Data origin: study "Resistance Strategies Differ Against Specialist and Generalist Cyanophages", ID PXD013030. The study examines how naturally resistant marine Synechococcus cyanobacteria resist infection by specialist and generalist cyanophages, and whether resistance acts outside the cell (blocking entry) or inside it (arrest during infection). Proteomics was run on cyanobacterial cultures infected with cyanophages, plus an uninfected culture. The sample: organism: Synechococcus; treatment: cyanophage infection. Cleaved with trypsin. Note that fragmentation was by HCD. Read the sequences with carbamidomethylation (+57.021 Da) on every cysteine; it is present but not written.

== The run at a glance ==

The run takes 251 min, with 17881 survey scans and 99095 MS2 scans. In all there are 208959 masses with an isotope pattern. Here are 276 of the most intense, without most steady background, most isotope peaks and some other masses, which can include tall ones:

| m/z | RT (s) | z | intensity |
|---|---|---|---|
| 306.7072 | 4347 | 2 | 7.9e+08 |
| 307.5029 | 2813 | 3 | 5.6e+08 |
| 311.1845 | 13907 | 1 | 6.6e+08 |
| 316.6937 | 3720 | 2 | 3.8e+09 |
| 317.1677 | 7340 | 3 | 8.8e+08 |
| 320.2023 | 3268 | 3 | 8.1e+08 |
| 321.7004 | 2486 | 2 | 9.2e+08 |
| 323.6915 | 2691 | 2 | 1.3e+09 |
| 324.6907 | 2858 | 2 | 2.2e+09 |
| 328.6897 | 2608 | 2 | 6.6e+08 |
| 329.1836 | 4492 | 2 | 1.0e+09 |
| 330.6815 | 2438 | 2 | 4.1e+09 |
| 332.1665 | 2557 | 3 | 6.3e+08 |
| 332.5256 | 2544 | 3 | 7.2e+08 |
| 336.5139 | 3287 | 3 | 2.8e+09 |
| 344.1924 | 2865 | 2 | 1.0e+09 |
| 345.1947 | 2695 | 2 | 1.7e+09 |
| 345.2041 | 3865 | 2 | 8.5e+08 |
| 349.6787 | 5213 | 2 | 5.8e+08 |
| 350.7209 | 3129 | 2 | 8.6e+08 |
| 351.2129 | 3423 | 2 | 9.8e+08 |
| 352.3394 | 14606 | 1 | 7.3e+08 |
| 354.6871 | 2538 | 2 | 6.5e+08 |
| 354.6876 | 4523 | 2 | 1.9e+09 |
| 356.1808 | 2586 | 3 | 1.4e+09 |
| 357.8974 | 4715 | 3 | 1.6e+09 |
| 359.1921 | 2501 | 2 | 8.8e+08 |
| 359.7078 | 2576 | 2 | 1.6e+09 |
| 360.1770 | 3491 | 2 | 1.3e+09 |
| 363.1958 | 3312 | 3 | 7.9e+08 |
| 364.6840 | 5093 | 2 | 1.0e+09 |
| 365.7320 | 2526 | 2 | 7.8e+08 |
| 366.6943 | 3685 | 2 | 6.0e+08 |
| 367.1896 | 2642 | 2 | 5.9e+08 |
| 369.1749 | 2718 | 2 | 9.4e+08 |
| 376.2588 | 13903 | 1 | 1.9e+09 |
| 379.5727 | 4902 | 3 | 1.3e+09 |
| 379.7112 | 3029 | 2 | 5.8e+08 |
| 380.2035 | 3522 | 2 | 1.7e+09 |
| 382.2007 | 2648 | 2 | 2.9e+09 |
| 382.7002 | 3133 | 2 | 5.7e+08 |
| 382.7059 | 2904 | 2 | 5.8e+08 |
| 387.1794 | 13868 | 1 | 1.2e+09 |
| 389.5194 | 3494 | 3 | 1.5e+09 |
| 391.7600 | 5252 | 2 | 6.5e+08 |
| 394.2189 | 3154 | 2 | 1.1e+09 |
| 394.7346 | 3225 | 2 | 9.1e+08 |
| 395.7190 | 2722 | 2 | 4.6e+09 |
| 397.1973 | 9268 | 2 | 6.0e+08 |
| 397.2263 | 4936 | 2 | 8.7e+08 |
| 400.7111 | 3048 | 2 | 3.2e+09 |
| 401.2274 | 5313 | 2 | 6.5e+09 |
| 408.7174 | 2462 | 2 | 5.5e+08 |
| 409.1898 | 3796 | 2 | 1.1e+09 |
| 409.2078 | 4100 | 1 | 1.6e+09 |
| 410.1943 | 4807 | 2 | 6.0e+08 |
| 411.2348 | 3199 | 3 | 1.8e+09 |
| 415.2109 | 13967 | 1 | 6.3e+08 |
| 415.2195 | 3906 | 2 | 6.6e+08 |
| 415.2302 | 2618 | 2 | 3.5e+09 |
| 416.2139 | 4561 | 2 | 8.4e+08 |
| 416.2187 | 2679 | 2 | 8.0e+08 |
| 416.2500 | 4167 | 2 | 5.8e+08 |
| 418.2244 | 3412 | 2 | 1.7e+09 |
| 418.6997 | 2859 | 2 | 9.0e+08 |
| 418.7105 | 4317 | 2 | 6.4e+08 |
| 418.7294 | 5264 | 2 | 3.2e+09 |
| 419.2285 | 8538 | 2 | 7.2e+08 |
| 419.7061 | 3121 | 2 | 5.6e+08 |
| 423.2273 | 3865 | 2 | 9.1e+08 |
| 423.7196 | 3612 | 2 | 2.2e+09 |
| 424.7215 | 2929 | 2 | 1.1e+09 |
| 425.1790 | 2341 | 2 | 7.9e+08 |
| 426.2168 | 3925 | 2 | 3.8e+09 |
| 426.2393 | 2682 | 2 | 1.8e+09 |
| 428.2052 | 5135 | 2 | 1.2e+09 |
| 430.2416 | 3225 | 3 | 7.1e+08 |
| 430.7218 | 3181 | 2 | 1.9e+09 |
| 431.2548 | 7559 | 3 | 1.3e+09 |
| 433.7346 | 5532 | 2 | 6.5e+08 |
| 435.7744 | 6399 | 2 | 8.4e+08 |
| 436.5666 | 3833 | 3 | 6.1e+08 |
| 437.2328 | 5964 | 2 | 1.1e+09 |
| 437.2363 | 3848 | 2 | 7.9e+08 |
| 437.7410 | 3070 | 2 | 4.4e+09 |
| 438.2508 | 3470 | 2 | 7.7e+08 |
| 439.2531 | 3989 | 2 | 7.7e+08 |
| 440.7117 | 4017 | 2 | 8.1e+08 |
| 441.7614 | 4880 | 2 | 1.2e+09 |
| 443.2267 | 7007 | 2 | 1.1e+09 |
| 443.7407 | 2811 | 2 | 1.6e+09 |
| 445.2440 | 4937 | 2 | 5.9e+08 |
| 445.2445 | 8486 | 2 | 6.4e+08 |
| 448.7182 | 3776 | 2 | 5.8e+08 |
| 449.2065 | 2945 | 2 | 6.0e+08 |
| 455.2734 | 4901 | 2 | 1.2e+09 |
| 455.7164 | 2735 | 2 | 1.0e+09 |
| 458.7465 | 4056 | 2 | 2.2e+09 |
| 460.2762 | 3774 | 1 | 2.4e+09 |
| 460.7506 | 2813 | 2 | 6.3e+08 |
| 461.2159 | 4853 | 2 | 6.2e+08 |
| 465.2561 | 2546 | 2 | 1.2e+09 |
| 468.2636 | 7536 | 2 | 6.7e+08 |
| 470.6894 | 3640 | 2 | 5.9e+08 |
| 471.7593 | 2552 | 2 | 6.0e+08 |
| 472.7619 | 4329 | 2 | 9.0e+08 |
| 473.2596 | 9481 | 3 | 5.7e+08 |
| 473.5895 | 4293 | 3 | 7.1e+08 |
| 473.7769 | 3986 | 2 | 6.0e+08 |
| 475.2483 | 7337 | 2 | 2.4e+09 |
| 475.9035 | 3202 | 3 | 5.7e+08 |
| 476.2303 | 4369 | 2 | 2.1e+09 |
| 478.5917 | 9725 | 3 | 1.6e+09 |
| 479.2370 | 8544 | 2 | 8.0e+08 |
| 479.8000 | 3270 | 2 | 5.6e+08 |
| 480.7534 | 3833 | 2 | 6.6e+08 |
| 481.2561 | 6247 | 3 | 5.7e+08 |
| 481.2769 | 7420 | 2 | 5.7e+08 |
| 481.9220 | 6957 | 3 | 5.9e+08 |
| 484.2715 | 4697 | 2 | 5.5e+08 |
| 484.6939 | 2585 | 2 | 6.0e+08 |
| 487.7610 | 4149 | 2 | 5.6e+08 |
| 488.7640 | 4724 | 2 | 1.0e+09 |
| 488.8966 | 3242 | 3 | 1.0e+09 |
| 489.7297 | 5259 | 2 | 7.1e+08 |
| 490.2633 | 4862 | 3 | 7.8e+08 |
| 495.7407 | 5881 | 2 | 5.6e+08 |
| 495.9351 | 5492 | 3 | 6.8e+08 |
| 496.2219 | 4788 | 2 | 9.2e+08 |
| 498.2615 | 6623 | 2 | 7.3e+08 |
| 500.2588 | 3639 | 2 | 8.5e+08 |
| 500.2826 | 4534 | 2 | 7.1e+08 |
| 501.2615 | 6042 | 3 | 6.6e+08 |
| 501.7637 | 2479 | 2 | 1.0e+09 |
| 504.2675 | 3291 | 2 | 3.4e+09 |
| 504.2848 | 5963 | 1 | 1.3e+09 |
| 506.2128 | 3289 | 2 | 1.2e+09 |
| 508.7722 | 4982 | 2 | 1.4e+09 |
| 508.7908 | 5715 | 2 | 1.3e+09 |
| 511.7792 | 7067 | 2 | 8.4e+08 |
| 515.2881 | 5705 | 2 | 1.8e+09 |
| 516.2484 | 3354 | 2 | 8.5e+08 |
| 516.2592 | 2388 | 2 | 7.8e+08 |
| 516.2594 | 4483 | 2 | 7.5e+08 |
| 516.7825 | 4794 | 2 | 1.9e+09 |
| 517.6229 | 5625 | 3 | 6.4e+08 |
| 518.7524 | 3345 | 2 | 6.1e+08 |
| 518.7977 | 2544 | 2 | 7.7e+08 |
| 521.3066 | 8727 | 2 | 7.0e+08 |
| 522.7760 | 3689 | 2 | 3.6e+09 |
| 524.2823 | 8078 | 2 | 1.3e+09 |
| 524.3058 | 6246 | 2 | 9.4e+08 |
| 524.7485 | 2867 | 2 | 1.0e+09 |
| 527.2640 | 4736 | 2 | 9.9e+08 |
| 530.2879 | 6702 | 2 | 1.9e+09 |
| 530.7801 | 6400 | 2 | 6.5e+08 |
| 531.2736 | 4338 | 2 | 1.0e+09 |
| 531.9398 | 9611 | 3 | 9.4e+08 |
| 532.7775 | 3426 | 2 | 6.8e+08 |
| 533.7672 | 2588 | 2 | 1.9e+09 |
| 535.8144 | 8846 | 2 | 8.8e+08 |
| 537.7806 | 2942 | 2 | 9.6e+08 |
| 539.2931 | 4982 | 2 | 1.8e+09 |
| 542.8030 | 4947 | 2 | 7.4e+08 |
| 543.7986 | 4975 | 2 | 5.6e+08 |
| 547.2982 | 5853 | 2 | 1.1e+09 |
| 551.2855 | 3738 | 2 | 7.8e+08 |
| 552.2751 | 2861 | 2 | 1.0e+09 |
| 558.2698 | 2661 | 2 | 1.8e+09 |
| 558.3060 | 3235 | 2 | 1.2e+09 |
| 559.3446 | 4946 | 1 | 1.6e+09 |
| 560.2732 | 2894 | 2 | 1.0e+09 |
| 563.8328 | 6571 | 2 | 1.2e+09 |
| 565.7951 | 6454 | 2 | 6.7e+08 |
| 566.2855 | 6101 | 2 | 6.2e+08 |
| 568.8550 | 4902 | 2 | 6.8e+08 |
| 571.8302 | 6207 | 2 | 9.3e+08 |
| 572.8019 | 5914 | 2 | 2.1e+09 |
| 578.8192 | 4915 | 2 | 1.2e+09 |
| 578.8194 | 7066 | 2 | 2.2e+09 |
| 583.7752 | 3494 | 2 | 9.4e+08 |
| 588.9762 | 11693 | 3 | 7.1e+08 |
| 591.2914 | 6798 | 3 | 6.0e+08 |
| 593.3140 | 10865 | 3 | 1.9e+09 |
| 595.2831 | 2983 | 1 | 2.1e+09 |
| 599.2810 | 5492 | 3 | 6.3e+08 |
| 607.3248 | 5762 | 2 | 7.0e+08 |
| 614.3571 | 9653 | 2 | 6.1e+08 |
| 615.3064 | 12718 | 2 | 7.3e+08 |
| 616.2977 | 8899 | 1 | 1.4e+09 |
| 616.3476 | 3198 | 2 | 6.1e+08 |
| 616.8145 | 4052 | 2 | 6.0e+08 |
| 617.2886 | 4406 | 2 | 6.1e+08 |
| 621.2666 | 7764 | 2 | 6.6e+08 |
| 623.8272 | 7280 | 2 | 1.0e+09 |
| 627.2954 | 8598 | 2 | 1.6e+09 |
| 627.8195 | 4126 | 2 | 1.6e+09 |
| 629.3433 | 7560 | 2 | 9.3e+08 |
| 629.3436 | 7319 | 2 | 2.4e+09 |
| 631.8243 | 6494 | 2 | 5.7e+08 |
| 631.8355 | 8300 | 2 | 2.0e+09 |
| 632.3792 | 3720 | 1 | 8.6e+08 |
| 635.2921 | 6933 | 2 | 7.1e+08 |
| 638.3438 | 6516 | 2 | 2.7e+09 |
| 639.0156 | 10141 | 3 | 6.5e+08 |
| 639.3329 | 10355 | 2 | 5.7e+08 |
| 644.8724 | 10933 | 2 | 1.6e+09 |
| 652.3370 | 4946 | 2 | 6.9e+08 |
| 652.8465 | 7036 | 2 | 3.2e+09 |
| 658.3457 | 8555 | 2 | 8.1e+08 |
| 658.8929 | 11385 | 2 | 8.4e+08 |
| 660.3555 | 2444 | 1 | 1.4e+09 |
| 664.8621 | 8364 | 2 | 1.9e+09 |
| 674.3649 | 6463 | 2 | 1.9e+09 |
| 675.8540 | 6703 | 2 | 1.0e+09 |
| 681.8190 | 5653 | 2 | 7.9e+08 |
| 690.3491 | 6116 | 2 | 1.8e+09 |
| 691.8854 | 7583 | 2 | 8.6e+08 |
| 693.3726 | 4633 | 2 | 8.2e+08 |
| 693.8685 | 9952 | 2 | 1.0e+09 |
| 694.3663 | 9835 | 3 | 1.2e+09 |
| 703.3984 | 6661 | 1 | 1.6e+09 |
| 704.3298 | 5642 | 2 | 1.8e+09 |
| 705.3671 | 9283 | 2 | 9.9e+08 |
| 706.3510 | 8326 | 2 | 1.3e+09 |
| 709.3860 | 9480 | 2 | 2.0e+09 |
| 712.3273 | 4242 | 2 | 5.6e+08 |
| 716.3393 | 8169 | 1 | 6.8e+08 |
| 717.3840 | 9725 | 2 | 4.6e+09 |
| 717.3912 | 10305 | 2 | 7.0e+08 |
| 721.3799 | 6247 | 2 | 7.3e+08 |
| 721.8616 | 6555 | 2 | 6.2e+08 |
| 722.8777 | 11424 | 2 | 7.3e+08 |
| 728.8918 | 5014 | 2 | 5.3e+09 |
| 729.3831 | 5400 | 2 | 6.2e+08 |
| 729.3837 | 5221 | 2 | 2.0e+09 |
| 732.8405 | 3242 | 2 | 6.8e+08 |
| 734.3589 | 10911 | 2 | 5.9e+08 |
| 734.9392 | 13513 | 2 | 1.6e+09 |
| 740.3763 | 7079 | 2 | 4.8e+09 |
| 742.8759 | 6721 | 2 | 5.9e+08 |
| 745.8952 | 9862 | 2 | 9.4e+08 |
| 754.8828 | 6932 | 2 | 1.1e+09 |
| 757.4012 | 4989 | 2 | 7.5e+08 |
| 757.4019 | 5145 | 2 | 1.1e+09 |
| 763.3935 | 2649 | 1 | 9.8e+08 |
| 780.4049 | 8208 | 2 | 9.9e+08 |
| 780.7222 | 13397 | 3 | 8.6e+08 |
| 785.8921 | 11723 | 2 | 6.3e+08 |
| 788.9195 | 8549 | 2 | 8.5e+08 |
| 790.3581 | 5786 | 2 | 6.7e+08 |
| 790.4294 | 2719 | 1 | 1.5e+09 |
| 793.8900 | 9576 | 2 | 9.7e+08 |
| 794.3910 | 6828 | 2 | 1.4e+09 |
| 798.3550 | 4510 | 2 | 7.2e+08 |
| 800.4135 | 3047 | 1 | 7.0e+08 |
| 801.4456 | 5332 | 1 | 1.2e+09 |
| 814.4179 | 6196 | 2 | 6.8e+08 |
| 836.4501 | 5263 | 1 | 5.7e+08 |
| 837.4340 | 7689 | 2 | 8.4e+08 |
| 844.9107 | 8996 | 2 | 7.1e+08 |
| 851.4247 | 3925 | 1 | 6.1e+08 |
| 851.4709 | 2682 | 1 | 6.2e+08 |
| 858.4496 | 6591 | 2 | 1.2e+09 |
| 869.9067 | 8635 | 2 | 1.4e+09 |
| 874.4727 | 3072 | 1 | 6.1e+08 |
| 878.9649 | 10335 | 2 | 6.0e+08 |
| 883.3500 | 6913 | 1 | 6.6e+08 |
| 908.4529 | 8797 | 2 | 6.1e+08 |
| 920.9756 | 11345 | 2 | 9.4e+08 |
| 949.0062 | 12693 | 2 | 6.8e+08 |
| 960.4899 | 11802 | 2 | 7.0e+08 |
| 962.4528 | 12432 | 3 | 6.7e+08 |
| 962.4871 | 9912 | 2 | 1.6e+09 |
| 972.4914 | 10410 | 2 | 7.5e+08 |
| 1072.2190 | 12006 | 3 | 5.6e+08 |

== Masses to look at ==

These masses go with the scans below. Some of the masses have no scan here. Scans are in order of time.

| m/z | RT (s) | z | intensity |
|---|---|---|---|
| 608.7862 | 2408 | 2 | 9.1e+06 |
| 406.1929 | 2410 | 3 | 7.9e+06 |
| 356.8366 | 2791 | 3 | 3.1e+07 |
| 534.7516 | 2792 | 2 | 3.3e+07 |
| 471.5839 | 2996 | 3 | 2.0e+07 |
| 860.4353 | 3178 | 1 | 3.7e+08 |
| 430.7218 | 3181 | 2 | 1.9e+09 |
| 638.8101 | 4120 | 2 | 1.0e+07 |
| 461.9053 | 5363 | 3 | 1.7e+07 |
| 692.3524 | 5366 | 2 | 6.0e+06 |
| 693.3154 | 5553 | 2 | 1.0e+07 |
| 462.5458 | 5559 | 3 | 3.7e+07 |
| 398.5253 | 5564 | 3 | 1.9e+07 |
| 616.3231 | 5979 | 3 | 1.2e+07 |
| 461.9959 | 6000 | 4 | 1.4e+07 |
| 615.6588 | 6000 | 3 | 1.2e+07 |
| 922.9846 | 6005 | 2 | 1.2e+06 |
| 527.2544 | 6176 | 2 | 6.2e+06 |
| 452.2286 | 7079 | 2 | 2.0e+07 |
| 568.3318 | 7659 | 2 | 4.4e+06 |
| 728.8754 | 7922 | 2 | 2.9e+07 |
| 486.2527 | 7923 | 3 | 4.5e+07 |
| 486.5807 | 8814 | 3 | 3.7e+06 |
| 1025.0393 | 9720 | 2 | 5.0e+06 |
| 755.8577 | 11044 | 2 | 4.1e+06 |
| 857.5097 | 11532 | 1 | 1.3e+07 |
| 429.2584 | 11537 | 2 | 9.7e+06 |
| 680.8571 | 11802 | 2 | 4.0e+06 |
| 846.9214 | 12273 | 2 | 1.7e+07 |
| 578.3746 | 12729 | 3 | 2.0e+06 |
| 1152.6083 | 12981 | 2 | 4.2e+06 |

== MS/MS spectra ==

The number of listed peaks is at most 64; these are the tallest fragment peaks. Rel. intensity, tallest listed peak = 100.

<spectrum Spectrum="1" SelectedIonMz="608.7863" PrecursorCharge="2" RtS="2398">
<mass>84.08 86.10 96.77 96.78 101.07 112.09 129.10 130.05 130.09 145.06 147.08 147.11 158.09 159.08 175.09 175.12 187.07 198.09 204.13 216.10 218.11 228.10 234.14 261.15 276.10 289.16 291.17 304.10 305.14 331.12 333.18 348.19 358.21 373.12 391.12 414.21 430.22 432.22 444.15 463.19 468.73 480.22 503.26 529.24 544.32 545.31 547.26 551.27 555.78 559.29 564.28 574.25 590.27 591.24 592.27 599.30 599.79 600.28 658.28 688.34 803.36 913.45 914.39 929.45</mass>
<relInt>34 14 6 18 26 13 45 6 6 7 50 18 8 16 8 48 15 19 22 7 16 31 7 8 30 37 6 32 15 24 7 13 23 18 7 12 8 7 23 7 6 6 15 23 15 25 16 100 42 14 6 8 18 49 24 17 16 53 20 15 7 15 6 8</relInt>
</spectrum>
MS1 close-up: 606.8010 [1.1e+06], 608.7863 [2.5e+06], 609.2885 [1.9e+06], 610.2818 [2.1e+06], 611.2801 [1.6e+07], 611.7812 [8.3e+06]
Peak identities: 175.12 is y1 +R, 559.29 is y4 +QQQ, 688.34 is y5 +E, 803.36 is y6 +D, 551.27 is y9 2+ +AAR, 187.07 is b2 +DA, 414.21 is b4 +AR, 529.24 is b5 +D, 658.28 is b6 +E, 914.39 is b8 +QQ, 158.09 is y1-NH3, 159.08 is a2, 600.28 is prec-NH3 2+, 101.07 is immonium Q, 112.09 is immonium R-NH3
Potential peptides: {"DAARDEQQQR": "very high"}

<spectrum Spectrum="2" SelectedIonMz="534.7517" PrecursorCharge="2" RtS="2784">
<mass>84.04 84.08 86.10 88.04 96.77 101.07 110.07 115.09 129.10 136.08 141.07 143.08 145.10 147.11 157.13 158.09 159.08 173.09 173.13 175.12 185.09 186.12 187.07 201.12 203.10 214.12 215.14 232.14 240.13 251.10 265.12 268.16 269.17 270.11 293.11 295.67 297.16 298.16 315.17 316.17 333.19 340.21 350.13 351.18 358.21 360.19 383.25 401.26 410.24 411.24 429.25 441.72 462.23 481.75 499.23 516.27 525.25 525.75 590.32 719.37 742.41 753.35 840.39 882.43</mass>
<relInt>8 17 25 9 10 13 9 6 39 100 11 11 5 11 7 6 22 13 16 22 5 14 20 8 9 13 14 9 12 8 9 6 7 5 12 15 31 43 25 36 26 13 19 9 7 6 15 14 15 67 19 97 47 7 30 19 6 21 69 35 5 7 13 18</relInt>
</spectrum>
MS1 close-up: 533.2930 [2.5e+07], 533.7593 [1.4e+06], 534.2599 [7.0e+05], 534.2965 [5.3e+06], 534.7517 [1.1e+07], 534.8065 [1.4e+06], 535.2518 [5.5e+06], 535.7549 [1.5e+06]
Peak identities: 175.12 is y1 +R, 232.14 is y2 +G, 333.19 is y3 +T, 462.23 is y4 +E, 590.32 is y5 +K, 295.67 is y5 2+, 719.37 is y6 +E, 360.19 is y6 2+, 882.43 is y7 +Y, 441.72 is y7 2+, 499.23 is y8 2+ +D, 187.07 is b2 +AD, 350.13 is b3 +Y, 158.09 is y1-NH3, 351.18 is y6-H2O 2+, 159.08 is a2, 525.75 is prec-H2O 2+, 265.12 is internal-YE-CO, 293.11 is internal-YE, 84.04 is immonium E-H2O, 84.08 is immonium K-NH3, 88.04 is immonium D, 136.08 is immonium Y
Potential peptides: {"ADYEKETGR": "very high"}

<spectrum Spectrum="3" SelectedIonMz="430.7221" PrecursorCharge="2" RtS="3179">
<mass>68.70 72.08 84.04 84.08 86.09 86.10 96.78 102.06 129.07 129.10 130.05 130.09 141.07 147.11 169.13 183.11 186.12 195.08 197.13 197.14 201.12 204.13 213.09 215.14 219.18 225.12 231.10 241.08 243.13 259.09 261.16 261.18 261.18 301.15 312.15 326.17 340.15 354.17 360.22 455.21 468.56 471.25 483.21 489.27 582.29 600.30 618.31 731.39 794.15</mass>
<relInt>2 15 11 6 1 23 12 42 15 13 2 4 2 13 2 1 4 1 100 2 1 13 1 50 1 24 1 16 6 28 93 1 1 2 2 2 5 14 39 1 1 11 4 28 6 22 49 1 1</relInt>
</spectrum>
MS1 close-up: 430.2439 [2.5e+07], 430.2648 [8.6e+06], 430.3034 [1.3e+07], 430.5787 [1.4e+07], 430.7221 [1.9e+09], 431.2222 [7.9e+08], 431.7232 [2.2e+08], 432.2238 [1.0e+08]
Peak identities: 147.11 is y1 +K, 204.13 is y2 +G, 261.16 is y3 +G, 360.22 is y4 +V, 489.27 is y5 +E, 618.31 is y6 +E, 731.39 is y7 +I, 243.13 is b2 +EI, 129.10 is y1-H2O, 130.09 is y1-NH3, 186.12 is y2-H2O, 471.25 is y5-H2O, 225.12 is b2-H2O, 354.17 is b3-H2O, 483.21 is b4-H2O, 102.06 is a1, 215.14 is a2, 231.10 is internal-EE-CO, 241.08 is internal-EE-H2O, 259.09 is internal-EE, 72.08 is immonium V, 84.04 is immonium E-H2O, 84.08 is immonium K-NH3, 86.10 is immonium L/I
Potential peptides: {"EIEEVGGK": "very high"}

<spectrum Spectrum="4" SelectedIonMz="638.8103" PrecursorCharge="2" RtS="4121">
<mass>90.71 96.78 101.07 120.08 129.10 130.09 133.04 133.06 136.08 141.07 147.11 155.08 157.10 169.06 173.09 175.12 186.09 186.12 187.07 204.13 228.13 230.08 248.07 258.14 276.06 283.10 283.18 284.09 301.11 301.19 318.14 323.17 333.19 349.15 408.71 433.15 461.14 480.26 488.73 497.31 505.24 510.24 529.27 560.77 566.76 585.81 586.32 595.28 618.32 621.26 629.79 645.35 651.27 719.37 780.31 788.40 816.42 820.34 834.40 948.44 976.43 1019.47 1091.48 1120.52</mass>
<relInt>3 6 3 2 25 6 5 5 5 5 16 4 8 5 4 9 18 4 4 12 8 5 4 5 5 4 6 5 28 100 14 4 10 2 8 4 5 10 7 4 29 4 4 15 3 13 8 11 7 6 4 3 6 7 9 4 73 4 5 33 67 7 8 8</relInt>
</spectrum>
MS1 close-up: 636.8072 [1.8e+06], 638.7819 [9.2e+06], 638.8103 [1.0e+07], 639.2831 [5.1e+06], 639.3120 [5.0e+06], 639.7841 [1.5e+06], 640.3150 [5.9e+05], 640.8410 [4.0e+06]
Peak identities: 147.11 is y1 +K, 204.13 is y2 +G, 301.19 is y3 +P, 497.31 is y5 +PV, 834.40 is y8 +ADE(na), 510.24 is y10 2+ +GQ, 1120.52 is y11 +T, 560.77 is y11 2+, 157.10 is b2 +GV, 258.14 is b3 +T, 780.31 is b8, 976.43 is b10 +PV, 130.09 is y1-NH3, 186.12 is y2-H2O, 283.18 is y3-H2O, 129.10 is a2, 948.44 is a10, 155.08 is internal-PG, 186.09 is internal-GQ, 187.07 is internal-AD, 101.07 is immonium Q
Potential peptides: {"GVTGQADEPVPGK, carrying a sodium ion in place of a proton (+21.982 Da) at an undetermined site": "high"}

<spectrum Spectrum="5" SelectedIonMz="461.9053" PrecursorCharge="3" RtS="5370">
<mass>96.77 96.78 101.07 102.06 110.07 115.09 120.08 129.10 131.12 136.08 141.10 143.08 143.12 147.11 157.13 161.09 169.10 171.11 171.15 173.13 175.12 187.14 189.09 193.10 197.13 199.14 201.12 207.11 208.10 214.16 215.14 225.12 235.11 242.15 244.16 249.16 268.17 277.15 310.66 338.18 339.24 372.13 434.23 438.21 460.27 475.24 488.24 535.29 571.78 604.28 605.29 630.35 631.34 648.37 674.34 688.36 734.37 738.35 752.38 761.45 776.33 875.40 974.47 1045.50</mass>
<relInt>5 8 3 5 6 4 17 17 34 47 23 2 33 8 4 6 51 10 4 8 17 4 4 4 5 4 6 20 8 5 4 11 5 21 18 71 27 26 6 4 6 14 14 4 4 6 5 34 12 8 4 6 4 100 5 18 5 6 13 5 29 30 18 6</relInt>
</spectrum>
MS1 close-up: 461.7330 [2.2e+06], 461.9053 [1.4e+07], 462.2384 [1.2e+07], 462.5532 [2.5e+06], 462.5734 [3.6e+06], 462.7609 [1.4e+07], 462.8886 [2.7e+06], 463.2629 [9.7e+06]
Peak identities: 175.12 is y1 +R, 338.18 is y2 +Y, 475.24 is y3 +H, 604.28 is y4 +E, 776.33 is y6 +GD, 875.40 is y7 +V, 438.21 is y7 2+, 974.47 is y8 +V, 1045.50 is y9 +A, 571.78 is y10 2+ +P, 242.15 is b2 +LQ, 605.29 is b11 2+, 225.12 is b2-NH3, 648.37 is b7-NH3, 214.16 is a2, 268.17 is internal-PAV, 101.07 is immonium Q, 102.06 is immonium E, 110.07 is immonium H, 136.08 is immonium Y
Potential peptides: {"LQPAVVGDEHYR": "very high"}

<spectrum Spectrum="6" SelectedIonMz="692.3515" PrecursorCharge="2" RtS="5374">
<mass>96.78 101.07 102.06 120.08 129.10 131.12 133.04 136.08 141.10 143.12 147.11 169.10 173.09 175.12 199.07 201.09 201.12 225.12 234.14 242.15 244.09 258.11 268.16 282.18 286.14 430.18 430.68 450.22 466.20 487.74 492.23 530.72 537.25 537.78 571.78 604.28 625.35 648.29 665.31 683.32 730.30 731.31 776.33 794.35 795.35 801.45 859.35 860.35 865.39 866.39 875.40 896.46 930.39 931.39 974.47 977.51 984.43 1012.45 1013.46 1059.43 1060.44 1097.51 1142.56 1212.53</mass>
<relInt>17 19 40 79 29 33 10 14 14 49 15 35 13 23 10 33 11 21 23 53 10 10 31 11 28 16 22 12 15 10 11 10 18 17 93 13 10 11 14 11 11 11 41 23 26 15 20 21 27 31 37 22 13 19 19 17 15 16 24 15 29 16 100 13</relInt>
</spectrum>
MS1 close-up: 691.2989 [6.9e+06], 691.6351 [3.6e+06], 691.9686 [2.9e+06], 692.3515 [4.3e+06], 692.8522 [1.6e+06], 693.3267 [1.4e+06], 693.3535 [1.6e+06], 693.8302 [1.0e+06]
Same neutral mass as scan 5, in a different charge state and at about the same time. The peaks in common include that scan's b2, y1, y4, y6, y7, y8 and y10 2+.
Peak identities: 175.12 is y1 +R, 604.28 is y4 +EHY, 776.33 is y6 +GD, 875.40 is y7 +V, 974.47 is y8 +V, 487.74 is y8 2+, 1142.56 is y10 +PA, 571.78 is y10 2+, 242.15 is b2 +LQ, 225.12 is b2-NH3, 268.16 is internal-PAV, 101.07 is immonium Q, 102.06 is immonium E, 136.08 is immonium Y
Potential peptides: {"LQPAVVGDEHYR": "very high"}

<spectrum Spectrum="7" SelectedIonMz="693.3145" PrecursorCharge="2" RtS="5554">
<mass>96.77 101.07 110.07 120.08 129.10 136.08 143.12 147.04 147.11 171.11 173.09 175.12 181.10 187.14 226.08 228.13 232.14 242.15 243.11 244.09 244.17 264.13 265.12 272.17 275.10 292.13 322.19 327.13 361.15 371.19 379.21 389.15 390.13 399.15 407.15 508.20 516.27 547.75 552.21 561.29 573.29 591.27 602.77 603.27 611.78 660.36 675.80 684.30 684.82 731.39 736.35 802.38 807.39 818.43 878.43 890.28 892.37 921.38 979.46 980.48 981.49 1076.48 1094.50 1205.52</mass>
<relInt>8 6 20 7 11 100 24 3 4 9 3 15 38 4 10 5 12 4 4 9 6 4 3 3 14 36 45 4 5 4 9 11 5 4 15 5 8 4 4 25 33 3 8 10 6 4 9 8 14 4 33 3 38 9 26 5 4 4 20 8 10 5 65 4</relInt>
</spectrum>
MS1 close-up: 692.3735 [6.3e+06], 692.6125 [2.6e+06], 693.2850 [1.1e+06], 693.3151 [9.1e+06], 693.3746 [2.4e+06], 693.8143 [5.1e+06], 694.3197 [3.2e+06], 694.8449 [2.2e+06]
Peak identities: 175.12 is y1 +R, 232.14 is y2 +G, 379.21 is y3 +F, 516.27 is y4 +H, 573.29 is y5 +G, 736.35 is y6 +Y, 807.39 is y7 +A, 878.43 is y8 +A, 1094.50 is y10 +DT, 547.75 is y10 2+, 611.78 is y11 2+ +Q, 292.13 is b2 +YQ, 407.15 is b3 +D, 508.20 is b4 +T, 1076.48 is y10-H2O, 602.77 is y11-H2O 2+, 603.27 is y11-NH3 2+, 275.10 is b2-NH3, 389.15 is b3-H2O, 390.13 is b3-NH3, 264.13 is a2, 684.30 is prec-H2O 2+, 173.09 is internal-TA, 244.09 is internal-QD, 101.07 is immonium Q, 110.07 is immonium H, 120.08 is immonium F, 136.08 is immonium Y
Potential peptides: {"YQDTAAYGHFGR": "very high"}

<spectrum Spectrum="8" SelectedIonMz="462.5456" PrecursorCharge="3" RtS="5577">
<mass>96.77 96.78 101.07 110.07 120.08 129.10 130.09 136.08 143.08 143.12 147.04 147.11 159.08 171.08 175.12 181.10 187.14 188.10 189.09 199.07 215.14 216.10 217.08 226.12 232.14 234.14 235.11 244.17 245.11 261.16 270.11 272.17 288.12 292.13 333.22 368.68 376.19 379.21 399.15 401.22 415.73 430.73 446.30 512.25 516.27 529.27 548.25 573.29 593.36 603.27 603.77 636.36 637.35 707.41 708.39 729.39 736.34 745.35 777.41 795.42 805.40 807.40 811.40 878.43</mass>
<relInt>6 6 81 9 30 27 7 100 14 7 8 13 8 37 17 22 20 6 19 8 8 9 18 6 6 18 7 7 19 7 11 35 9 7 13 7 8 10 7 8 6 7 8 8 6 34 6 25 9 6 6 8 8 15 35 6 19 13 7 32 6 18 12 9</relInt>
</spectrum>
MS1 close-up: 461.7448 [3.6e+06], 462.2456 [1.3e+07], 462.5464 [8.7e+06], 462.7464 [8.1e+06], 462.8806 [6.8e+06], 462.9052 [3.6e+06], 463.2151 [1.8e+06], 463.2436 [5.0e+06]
Same neutral mass as scan 7, in a different charge state and at about the same time. The peaks in common include scan 7's b2, y1, y2, y3, y4, y5 and y8.
Peak identities: 175.12 is y1 +R, 232.14 is y2 +G, 379.21 is y3 +F, 516.27 is y4 +H, 573.29 is y5 +G, 368.68 is y6 2+ +Y, 878.43 is y8 +AA, 292.13 is b2 +YQ, 603.27 is y11-NH3 2+, 270.11 is internal-DTA-H2O, 288.12 is internal-DTA, 101.07 is immonium Q, 110.07 is immonium H, 120.08 is immonium F, 136.08 is immonium Y, 603.77 is y11-NH3 2+ isotope
Potential peptides: {"YQDTAAYGHFGR": "very high"}

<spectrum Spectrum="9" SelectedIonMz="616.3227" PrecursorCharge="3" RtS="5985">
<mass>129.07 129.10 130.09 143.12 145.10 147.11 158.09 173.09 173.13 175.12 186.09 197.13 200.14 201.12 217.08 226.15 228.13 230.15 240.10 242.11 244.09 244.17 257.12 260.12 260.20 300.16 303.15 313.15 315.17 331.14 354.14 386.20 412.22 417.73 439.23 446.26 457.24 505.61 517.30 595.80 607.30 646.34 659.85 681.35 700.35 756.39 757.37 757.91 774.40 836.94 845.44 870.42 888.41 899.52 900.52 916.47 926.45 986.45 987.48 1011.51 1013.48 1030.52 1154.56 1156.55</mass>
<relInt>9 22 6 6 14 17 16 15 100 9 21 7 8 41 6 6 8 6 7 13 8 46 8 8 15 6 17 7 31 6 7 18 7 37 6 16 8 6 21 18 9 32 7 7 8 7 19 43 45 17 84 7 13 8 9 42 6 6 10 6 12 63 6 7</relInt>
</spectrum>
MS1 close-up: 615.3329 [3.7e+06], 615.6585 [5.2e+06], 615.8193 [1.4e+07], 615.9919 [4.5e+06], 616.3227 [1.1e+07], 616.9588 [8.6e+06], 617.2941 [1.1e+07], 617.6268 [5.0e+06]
Peak identities: 175.12 is y1 +R, 417.73 is y6 2+, 595.80 is y10 2+, 659.85 is y11 2+ +K, 757.91 is y13 2+ +PV, 836.94 is y15 2+ +SA, 173.09 is b2 +TA, 260.12 is b3 +S, 1011.51 is b11, 158.09 is y1-NH3, 242.11 is b3-H2O, 313.15 is b4-H2O, 145.10 is a2
Potential peptides: {"TASAPVKPGSDLRDQFR as its M+2 isotope": "high"}

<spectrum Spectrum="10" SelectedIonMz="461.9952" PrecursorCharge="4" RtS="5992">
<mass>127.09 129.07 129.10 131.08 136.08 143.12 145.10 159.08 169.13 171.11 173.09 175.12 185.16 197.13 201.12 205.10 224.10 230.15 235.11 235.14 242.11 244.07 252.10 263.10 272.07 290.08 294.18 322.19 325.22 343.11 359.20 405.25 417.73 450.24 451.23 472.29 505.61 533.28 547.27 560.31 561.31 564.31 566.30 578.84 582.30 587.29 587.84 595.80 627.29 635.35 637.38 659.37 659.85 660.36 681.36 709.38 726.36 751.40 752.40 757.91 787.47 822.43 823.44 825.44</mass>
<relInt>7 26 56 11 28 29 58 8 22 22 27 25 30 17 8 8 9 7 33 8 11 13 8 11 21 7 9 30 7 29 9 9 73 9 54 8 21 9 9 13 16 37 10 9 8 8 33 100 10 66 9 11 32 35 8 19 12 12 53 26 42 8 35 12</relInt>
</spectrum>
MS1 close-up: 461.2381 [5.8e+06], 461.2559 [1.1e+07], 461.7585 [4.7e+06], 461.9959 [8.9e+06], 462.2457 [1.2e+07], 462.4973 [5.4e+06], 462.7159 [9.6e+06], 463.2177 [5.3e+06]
Peak identities: 175.12 is y1 +R, 322.19 is y2 +F, 450.24 is y3 +Q, 417.73 is y6 2+ +LRD, 547.27 is y9 2+ +GSD, 595.80 is y10 2+ +P, 659.85 is y11 2+ +K, 709.38 is y12 2+ +V, 757.91 is y13 2+ +P, 505.61 is y13 3+, 173.09 is b2 +TA, 587.29 is y10-NH3 2+, 242.11 is b3-H2O, 145.10 is a2, 325.22 is internal-PVK
Potential peptides: {"TASAPVKPGSDLRDQFR": "very high"}

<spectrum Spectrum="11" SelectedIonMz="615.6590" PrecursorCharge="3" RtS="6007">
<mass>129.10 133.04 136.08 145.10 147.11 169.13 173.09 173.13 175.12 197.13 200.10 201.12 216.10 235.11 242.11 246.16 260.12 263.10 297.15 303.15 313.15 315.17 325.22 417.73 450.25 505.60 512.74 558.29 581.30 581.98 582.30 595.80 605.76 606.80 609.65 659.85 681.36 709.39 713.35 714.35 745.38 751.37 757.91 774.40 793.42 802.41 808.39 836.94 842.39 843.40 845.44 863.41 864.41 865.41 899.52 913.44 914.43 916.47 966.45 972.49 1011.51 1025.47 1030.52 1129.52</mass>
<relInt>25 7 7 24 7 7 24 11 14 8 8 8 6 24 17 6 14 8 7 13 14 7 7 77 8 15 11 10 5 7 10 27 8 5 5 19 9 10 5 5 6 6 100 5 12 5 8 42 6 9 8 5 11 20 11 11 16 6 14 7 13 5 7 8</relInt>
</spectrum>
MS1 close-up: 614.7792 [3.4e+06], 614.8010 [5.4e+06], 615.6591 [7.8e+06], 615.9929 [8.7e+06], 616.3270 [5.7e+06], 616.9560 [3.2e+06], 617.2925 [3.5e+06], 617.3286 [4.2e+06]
The same neutral mass as scan 10, in a different charge state and at about the same time. Recurring here: that scan's b2, y1, y3, y6 2+, y10 2+, y11 2+, y12 2+ and y13 2+.
Peak identities: 175.12 is y1 +R, 450.25 is y3 +QF, 417.73 is y6 2+ +LRD, 595.80 is y10 2+, 659.85 is y11 2+ +K, 709.39 is y12 2+ +V, 757.91 is y13 2+ +P, 793.42 is y14 2+ +A, 836.94 is y15 2+ +S, 558.29 is y15 3+, 581.98 is y16 3+ +A, 173.09 is b2 +TA, 260.12 is b3 +S, 1011.51 is b11, 242.11 is b3-H2O, 313.15 is b4-H2O, 145.10 is a2, 609.65 is prec-H2O 3+, 169.13 is internal-PV-CO, 197.13 is internal-PV, 325.22 is internal-PVK
Potential peptides: {"TASAPVKPGSDLRDQFR": "very high"}

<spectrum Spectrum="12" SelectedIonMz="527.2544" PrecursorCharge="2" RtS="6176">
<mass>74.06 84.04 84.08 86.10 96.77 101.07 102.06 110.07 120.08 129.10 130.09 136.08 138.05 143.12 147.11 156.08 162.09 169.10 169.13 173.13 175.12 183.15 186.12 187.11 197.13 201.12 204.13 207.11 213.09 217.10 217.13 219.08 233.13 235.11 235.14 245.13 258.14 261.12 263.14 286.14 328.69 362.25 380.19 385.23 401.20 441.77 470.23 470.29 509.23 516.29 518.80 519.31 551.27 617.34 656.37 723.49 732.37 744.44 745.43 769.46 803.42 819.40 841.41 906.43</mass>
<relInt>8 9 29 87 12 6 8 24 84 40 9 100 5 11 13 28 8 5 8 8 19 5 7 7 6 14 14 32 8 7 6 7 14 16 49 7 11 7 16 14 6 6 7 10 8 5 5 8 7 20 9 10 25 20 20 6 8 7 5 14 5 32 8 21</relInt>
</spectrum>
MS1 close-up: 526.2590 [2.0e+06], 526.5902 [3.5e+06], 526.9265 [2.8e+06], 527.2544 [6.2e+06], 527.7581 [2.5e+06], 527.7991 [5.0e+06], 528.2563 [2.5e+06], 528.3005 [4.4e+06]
Peak identities: 175.12 is y1 +R, 516.29 is y4 +PMI, 617.34 is y5 +T, 732.37 is y6 +D, 819.40 is y7 +S, 906.43 is y8 +S, 235.11 is b2 +FS, 401.20 is y7-H2O 2+, 217.10 is b2-H2O, 207.11 is a2, 74.06 is immonium T, 86.10 is immonium L/I, 120.08 is immonium F
Potential peptides: {"FSSDTPMIR": "very high"}

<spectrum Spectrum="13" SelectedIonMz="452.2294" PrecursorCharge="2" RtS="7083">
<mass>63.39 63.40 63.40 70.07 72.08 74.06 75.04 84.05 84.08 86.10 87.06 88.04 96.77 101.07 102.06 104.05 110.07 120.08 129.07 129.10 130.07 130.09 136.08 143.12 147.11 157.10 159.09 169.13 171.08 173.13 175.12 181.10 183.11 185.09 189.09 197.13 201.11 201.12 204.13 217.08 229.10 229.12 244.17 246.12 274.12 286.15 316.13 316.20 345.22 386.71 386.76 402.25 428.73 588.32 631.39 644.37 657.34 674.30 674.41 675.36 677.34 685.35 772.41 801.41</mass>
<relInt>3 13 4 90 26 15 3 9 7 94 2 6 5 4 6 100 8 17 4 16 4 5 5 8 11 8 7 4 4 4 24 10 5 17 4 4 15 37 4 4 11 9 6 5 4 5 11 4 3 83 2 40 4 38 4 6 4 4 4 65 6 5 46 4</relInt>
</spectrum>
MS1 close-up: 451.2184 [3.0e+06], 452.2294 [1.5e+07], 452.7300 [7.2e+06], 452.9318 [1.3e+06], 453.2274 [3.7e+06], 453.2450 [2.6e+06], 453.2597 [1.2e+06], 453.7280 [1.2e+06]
Peak identities: 175.12 is y1 +R, 345.22 is y3 +AV, 402.25 is y4 +G, 588.32 is y5 +W, 675.36 is y6 +S, 772.41 is y7 +P, 386.71 is y7 2+, 229.10 is b2 +MP, 316.13 is b3 +S, 286.15 is y5-NH3 2+, 657.34 is y6-H2O, 201.11 is a2, 101.07 is internal-GA-CO, 129.07 is internal-GA, 157.10 is internal-PS-CO, 185.09 is internal-PS, 246.12 is internal-SW-CO, 274.12 is internal-SW, 70.07 is immonium P, 72.08 is immonium V, 104.05 is immonium M, 159.09 is immonium W
Potential peptides: {"MPSWGAVR": "very high"}

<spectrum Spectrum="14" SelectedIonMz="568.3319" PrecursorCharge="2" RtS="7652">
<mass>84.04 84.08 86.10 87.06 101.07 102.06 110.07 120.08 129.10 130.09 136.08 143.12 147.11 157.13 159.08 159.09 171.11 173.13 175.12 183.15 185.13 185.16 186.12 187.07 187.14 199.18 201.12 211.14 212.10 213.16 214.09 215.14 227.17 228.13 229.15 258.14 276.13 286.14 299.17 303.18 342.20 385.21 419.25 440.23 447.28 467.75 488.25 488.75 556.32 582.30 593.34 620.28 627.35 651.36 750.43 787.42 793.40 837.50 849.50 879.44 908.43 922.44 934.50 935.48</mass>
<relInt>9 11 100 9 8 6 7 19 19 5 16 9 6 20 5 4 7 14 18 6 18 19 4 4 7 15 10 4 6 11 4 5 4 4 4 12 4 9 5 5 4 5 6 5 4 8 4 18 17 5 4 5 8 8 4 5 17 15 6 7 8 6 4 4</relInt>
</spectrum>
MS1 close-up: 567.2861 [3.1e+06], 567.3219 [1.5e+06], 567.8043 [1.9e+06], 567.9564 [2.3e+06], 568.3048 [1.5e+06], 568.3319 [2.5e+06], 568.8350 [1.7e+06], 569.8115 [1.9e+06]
Peak identities: 175.12 is y1 +R, 556.32 is y5, 627.35 is y6 +A, 837.50 is y8 +PL, 419.25 is y8 2+, 185.13 is b2 +AL, 299.17 is b3 +N, 157.13 is a2, 86.10 is immonium L/I, 87.06 is immonium N
Potential peptides: {"ALNPLAPGLNR": "very high"}

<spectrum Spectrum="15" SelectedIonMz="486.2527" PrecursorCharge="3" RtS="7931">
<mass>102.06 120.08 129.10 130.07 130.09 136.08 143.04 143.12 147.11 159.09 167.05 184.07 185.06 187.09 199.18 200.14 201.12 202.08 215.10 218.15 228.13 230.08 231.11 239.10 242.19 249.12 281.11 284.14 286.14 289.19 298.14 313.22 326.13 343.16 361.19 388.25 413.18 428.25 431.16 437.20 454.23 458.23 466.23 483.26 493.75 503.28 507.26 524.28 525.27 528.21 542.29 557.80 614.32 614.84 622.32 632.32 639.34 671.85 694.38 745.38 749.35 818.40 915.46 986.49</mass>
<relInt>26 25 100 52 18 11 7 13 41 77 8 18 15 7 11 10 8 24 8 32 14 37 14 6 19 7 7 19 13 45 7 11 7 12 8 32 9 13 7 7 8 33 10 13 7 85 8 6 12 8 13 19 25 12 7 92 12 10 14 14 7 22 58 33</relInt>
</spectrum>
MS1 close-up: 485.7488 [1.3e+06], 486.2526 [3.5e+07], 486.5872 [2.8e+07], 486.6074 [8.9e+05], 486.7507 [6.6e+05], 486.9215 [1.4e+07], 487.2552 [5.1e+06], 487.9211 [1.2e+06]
Peak identities: 147.11 is y1 +K, 218.15 is y2 +A, 289.19 is y3 +A, 388.25 is y4 +V, 503.28 is y5 +D, 632.32 is y6 +E, 818.40 is y7 +W, 915.46 is y8 +P, 458.23 is y8 2+, 986.49 is y9 +A, 493.75 is y9 2+, 557.80 is y10 2+ +K, 671.85 is y12 2+ +DL, 230.08 is b2 +ND, 343.16 is b3 +L, 542.29 is b5 +KA, 639.34 is b6 +P, 129.10 is y1-H2O, 130.09 is y1-NH3, 200.14 is y2-H2O, 201.12 is y2-NH3, 614.32 is y6-H2O, 326.13 is b3-NH3, 454.23 is b4-NH3, 524.28 is b5-H2O, 525.27 is b5-NH3, 622.32 is b6-NH3, 202.08 is a2, 215.10 is internal-DV, 242.19 is internal-LK, 284.14 is internal-PW, 286.14 is internal-DVA, 313.22 is internal-LKA, 428.25 is internal-DLKA, 431.16 is internal-WED, 528.21 is internal-PWED, 102.06 is immonium E, 159.09 is immonium W
Potential peptides: {"NDLKAPWEDVAAK": "very high"}

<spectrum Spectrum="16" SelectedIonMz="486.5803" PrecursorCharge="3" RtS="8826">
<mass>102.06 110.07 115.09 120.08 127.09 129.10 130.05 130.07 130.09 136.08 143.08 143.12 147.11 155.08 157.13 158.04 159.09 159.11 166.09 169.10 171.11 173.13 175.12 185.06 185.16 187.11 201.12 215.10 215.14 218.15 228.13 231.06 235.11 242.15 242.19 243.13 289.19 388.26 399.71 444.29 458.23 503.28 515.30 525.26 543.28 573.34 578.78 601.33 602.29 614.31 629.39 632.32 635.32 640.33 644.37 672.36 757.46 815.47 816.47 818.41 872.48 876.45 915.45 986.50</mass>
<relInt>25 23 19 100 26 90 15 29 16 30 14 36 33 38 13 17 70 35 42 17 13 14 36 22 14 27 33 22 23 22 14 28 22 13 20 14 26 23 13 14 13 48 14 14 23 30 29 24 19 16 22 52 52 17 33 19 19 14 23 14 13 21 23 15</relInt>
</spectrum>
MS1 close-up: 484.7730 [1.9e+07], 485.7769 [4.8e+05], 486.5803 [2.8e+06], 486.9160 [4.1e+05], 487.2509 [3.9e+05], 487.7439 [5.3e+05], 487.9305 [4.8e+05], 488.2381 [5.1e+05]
Relative to scan 15, the neutral mass is about 0.98 Da heavier. The peaks in common include that scan's y3, y4, y5, y6, y7, y8, y8 2+ and y9. Moved by the same mass: scan 15's b2 to 231.06, b5 to 543.28, b6 to 640.33.
Peak identities: 147.11 is y1 +K, 218.15 is y2 +A, 289.19 is y3 +A, 388.26 is y4 +V, 503.28 is y5 +D, 632.32 is y6 +E, 818.41 is y7 +W, 915.45 is y8 +P, 458.23 is y8 2+, 986.50 is y9 +A, 231.06 is b2 +N(deam)D, 543.28 is b5 +LKA, 640.33 is b6 +P, 129.10 is y1-H2O, 130.09 is y1-NH3, 201.12 is y2-NH3, 614.31 is y6-H2O, 525.26 is b5-H2O, 242.15 is internal-VAA, 102.06 is immonium E, 159.09 is immonium W
Potential peptides: {"N(deam)DLKAPWEDVAAK": "very high"}

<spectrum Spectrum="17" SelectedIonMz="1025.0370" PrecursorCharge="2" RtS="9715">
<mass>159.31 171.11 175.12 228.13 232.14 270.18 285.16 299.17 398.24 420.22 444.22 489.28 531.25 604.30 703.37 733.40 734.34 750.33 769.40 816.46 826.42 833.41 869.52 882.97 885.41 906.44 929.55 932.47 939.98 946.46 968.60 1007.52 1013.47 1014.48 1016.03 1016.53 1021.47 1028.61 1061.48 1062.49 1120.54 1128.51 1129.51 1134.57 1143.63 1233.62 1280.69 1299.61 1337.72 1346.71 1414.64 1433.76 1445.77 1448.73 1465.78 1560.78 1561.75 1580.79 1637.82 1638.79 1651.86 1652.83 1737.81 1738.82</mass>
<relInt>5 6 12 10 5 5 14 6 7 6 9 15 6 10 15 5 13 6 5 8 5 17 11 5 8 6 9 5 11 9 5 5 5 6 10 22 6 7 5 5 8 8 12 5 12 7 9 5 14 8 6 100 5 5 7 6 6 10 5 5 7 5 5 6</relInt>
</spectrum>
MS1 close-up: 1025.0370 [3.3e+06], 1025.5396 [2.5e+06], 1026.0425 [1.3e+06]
Peak identities: 175.12 is y1 +R, 489.28 is y4 +NLS, 604.30 is y5 +D, 703.37 is y6 +V, 816.46 is y7 +I, 929.55 is y8 +L, 1028.61 is y9 +V, 1143.63 is y10 +D, 1280.69 is y11 +H, 1337.72 is y12 +G, 1465.78 is y13 +Q, 733.40 is y13 2+, 1580.79 is y14 +D, 1651.86 is y15 +A, 826.42 is y15 2+, 882.97 is y16 2+ +L, 939.98 is y17 2+ +N, 171.11 is b2 +AV, 285.16 is b3 +N, 398.24 is b4 +L, 906.44 is b9, 1021.47 is b10 +D, 1120.54 is b11 +V, 1233.62 is b12 +L, 1346.71 is b13 +I, 1445.77 is b14 +V, 1560.78 is b15 +D, 1448.73 is y13-NH3, 1016.03 is prec-H2O 2+, 1016.53 is prec-NH3 2+, 228.13 is internal-NL, 299.17 is internal-NLA
Potential peptides: {"AVNLADQGHDVLIVDNLSR": "very high"}

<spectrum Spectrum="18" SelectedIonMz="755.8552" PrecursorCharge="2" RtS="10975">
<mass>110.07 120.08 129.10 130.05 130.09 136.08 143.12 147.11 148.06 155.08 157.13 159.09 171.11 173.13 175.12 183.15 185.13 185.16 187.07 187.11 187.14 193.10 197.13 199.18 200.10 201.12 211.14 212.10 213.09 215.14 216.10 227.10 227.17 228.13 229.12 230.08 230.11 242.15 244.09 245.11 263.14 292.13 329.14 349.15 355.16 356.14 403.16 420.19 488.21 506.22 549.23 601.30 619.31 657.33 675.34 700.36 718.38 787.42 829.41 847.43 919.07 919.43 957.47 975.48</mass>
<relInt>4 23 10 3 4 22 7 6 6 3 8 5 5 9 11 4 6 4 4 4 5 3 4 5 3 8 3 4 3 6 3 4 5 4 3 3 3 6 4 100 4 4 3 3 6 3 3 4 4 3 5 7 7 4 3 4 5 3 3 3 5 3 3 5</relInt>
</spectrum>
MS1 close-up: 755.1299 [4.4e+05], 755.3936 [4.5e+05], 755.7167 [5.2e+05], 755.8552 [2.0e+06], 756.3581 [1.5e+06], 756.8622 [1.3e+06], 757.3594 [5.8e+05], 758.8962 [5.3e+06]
Peak identities: 148.06 is y1 +E, 245.11 is y2 +P, 506.22 is b5, 619.31 is b6 +L, 718.38 is b7 +V, 847.43 is b8 +E, 975.48 is b10 +AG, 130.05 is y1-H2O, 227.10 is y2-H2O, 355.16 is y3-H2O, 356.14 is y3-NH3, 488.21 is b5-H2O, 601.30 is b6-H2O, 700.36 is b7-H2O, 829.41 is b8-H2O, 957.47 is b10-H2O, 187.14 is internal-TL-CO, 197.13 is internal-TL-H2O, 201.12 is internal-VE-CO, 215.14 is internal-TL, 229.12 is internal-VE, 292.13 is internal-YQ, 349.15 is internal-GYQ, 420.19 is internal-AGYQ, 120.08 is immonium F, 136.08 is immonium Y
Potential peptides: {"AGFETLVEAGYQPE": "very high"}

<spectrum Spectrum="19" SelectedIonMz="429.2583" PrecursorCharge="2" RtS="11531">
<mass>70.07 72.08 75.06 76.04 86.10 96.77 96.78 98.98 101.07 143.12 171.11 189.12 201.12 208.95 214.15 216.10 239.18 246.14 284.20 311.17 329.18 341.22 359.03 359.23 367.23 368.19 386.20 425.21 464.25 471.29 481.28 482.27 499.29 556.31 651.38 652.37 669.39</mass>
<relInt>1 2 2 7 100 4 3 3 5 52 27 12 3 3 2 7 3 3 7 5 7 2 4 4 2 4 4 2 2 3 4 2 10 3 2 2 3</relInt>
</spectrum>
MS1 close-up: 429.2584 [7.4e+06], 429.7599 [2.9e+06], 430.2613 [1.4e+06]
Peak identities: 76.04 is y1 +G, 189.12 is y2 +L, 246.14 is y3 +G, 359.23 is y4 +I, 171.11 is b2 +GI, 284.20 is b3 +L, 499.29 is b5 +SQ, 669.39 is b7 +IG, 341.22 is y4-H2O, 556.31 is y6-H2O, 481.28 is b5-H2O, 482.27 is b5-NH3, 651.38 is b7-H2O, 143.12 is a2, 471.29 is a5, 201.12 is internal-LS, 216.10 is internal-SQ, 311.17 is internal-LSQ-H2O, 329.18 is internal-LSQ, 386.20 is internal-SQIG, 86.10 is immonium L/I, 101.07 is immonium Q
Potential peptides: {"GILSQIGLG": "very high"}

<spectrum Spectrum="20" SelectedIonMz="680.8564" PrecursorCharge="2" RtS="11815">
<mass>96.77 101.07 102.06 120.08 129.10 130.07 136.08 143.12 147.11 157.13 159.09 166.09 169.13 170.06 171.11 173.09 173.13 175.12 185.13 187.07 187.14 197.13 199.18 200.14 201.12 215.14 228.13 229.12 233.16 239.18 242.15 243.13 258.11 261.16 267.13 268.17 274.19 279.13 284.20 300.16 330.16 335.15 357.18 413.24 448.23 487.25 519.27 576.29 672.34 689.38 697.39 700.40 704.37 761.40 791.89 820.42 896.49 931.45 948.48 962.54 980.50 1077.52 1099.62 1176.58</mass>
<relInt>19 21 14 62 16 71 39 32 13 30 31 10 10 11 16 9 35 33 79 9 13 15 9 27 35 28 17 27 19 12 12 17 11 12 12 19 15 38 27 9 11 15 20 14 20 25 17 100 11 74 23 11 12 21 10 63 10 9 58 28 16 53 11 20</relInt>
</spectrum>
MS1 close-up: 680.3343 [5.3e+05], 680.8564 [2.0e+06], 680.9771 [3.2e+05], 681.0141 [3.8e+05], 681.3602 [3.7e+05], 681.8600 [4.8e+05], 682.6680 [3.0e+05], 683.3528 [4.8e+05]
Peak identities: 175.12 is y1 +R, 335.15 is y2 +C, 448.23 is y3 +L, 519.27 is y4 +A, 576.29 is y5 +G, 689.38 is y6 +L, 820.42 is y7 +M, 948.48 is y8 +Q, 1077.52 is y9 +E, 1176.58 is y10 +V, 185.13 is b2 +LA, 284.20 is b3 +V, 413.24 is b4 +E, 672.34 is b6 +QM, 931.45 is y8-NH3, 157.13 is a2, 242.15 is internal-LGA, 300.16 is internal-AVE, 357.18 is internal-VEQ, 101.07 is immonium Q, 102.06 is immonium E
Potential peptides: {"LAVEQMLGALCR": "very high"}

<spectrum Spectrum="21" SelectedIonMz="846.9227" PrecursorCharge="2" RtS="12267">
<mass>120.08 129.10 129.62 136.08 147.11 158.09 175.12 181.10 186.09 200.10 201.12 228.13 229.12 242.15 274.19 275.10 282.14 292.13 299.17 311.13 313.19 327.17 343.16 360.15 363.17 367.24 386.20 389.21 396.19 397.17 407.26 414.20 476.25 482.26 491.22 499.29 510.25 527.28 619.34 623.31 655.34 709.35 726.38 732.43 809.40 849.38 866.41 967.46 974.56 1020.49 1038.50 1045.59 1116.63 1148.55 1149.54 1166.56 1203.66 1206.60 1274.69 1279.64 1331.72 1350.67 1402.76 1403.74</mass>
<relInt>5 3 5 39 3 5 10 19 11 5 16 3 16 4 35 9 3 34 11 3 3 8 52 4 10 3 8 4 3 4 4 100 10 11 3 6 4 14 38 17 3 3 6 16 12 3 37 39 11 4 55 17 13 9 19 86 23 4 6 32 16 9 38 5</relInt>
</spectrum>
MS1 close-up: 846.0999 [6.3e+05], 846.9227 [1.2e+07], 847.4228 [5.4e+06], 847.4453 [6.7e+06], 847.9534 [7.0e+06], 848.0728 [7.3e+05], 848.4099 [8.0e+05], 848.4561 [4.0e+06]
Peak identities: 175.12 is y1 +R, 274.19 is y2 +V, 389.21 is y3 +D, 476.25 is y4 +S, 623.31 is y5 +F, 809.40 is y6 +W, 866.41 is y7 +G, 967.46 is y8 +T, 1038.50 is y9 +A, 1166.56 is y10 +Q, 1279.64 is y11 +I, 1350.67 is y12 +A, 229.12 is b2 +DL, 343.16 is b3 +N, 414.20 is b4 +A, 527.28 is b5 +I, 655.34 is b6 +Q, 726.38 is b7 +A, 158.09 is y1-NH3, 849.38 is y7-NH3, 1020.49 is y9-H2O, 1148.55 is y10-H2O, 1149.54 is y10-NH3, 396.19 is b4-H2O, 397.17 is b4-NH3, 510.25 is b5-NH3, 709.35 is b7-NH3, 201.12 is a2, 386.20 is a4, 499.29 is a5, 186.09 is internal-NA, 200.10 is internal-QA, 228.13 is internal-LN, 242.15 is internal-IQ, 299.17 is internal-LNA, 313.19 is internal-AIQ, 120.08 is immonium F
Potential peptides: {"DLNAIQATGWFSDVR": "very high"}

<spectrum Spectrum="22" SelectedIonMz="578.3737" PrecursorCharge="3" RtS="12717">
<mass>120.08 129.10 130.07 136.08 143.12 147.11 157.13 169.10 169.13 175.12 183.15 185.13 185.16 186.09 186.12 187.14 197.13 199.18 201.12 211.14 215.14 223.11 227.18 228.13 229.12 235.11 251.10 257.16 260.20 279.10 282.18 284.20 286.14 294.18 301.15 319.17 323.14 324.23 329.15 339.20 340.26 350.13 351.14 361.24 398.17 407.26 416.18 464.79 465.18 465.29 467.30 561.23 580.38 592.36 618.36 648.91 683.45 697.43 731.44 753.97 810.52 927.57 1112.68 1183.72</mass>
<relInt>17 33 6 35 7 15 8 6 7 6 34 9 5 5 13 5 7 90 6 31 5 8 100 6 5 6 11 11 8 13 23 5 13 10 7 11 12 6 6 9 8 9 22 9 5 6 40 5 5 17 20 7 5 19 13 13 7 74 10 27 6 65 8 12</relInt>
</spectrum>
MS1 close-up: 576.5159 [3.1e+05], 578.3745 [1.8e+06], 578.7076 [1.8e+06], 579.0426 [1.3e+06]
Peak identities: 147.11 is y1 +K, 260.20 is y2 +L, 361.24 is y3 +T, 618.36 is y5 +AW, 731.44 is y6 +I, 927.57 is y8 +PV, 1112.68 is y10 +GK, 1183.72 is y11 +A, 592.36 is y11 2+, 648.91 is y12 2+ +L, 697.43 is y13 2+ +P, 465.29 is y13 3+, 753.97 is y14 2+ +L, 810.52 is y15 2+ +L, 227.18 is b2 +LL, 340.26 is b3 +L, 129.10 is y1-H2O, 199.18 is a2, 157.13 is internal-LA-CO, 169.13 is internal-PV-CO, 183.15 is internal-LP-CO, 185.13 is internal-LA, 186.12 is internal-GK, 187.14 is internal-TL-CO, 197.13 is internal-PV, 211.14 is internal-LP, 215.14 is internal-TL, 257.16 is internal-AGK, 282.18 is internal-PLA, 284.20 is internal-VIA, 324.23 is internal-LLP, 339.20 is internal-PLAG, 467.30 is internal-PLAGK
Potential peptides: {"LLLPLAGKPVIAWTLK": "very high"}

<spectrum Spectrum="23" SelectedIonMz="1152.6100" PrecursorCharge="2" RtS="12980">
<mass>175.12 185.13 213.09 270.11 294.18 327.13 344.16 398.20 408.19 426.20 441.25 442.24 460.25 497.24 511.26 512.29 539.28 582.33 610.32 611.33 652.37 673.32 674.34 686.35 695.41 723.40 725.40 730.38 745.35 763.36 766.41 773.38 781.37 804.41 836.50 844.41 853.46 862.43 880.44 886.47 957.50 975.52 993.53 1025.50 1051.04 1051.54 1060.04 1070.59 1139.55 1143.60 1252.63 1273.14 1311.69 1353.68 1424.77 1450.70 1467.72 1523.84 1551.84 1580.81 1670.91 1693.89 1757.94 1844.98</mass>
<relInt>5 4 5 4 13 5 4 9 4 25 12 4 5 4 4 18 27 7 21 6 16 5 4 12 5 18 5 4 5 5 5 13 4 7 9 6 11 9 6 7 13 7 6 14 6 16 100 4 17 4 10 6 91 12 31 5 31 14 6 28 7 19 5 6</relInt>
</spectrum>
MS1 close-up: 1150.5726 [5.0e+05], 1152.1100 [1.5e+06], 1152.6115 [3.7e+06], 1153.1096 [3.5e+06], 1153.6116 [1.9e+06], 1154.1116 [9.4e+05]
Peak identities: 175.12 is y1 +R, 686.35 is y6, 773.38 is y7 +S, 886.47 is y8 +L, 957.50 is y9 +A, 1070.59 is y10 +I, 1311.69 is y13 +PSG, 1424.77 is y14 +L, 1523.84 is y15 +V, 1670.91 is y16 +F, 1757.94 is y17 +S, 460.25 is b5, 781.37 is b8 +SSF, 880.44 is b9 +V, 993.53 is b10 +L, 1844.98 is b19, 442.24 is b5-H2O, 763.36 is b8-H2O, 862.43 is b9-H2O, 975.52 is b10-H2O, 1143.60 is prec-H2O 2+
Potential peptides: {"TSSLASSFVLPSGIALSPEGLDR": "very high"}
Likely also present: ALPDGGVIINTLNGDQNVAFFK, charge 2, m/z 1152.11; its peaks: 185.13 is b2, 294.18 is y2, 441.25 is y3, 511.26 is b6, 512.29 is y4, 610.32 is b7, 723.40 is b8, 725.40 is y6, 853.46 is y7, 1025.50 is y9, 1139.55 is y10, 1252.63 is y11, 1353.68 is y12, 1467.72 is y13, 1580.81 is y14, 1693.89 is y15

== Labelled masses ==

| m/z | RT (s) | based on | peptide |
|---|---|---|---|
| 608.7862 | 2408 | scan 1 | DAARDEQQQR |
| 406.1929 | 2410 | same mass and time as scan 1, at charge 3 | DAARDEQQQR |
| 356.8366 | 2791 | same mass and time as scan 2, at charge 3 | ADYEKETGR |
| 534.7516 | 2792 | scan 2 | ADYEKETGR |
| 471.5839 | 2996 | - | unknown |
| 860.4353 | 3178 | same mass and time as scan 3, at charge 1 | EIEEVGGK |
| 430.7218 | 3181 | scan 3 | EIEEVGGK |
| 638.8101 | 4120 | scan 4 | GVTGQADEPVPGK + a sodium ion in place of a proton (+21.982 Da) (site open) |
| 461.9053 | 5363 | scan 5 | LQPAVVGDEHYR |
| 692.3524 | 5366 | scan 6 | LQPAVVGDEHYR |
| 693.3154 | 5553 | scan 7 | YQDTAAYGHFGR |
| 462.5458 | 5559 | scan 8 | YQDTAAYGHFGR |
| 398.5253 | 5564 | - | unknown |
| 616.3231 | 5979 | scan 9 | TASAPVKPGSDLRDQFR as its M+2 isotope |
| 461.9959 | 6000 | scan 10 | TASAPVKPGSDLRDQFR |
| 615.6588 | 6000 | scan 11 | TASAPVKPGSDLRDQFR |
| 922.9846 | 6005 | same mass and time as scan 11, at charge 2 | TASAPVKPGSDLRDQFR |
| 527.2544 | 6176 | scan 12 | FSSDTPMIR |
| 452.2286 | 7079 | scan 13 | MPSWGAVR |
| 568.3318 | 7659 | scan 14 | ALNPLAPGLNR |
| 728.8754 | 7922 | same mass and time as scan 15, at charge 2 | NDLKAPWEDVAAK |
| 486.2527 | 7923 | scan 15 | NDLKAPWEDVAAK |
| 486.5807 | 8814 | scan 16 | N(deam)DLKAPWEDVAAK |
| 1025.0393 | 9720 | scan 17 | AVNLADQGHDVLIVDNLSR |
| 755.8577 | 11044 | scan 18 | AGFETLVEAGYQPE |
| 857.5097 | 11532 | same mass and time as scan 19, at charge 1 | GILSQIGLG |
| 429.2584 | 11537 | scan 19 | GILSQIGLG |
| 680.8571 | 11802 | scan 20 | LAVEQMLGALCR |
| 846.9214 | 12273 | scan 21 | DLNAIQATGWFSDVR |
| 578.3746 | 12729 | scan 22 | LLLPLAGKPVIAWTLK |
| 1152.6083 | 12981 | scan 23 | TSSLASSFVLPSGIALSPEGLDR |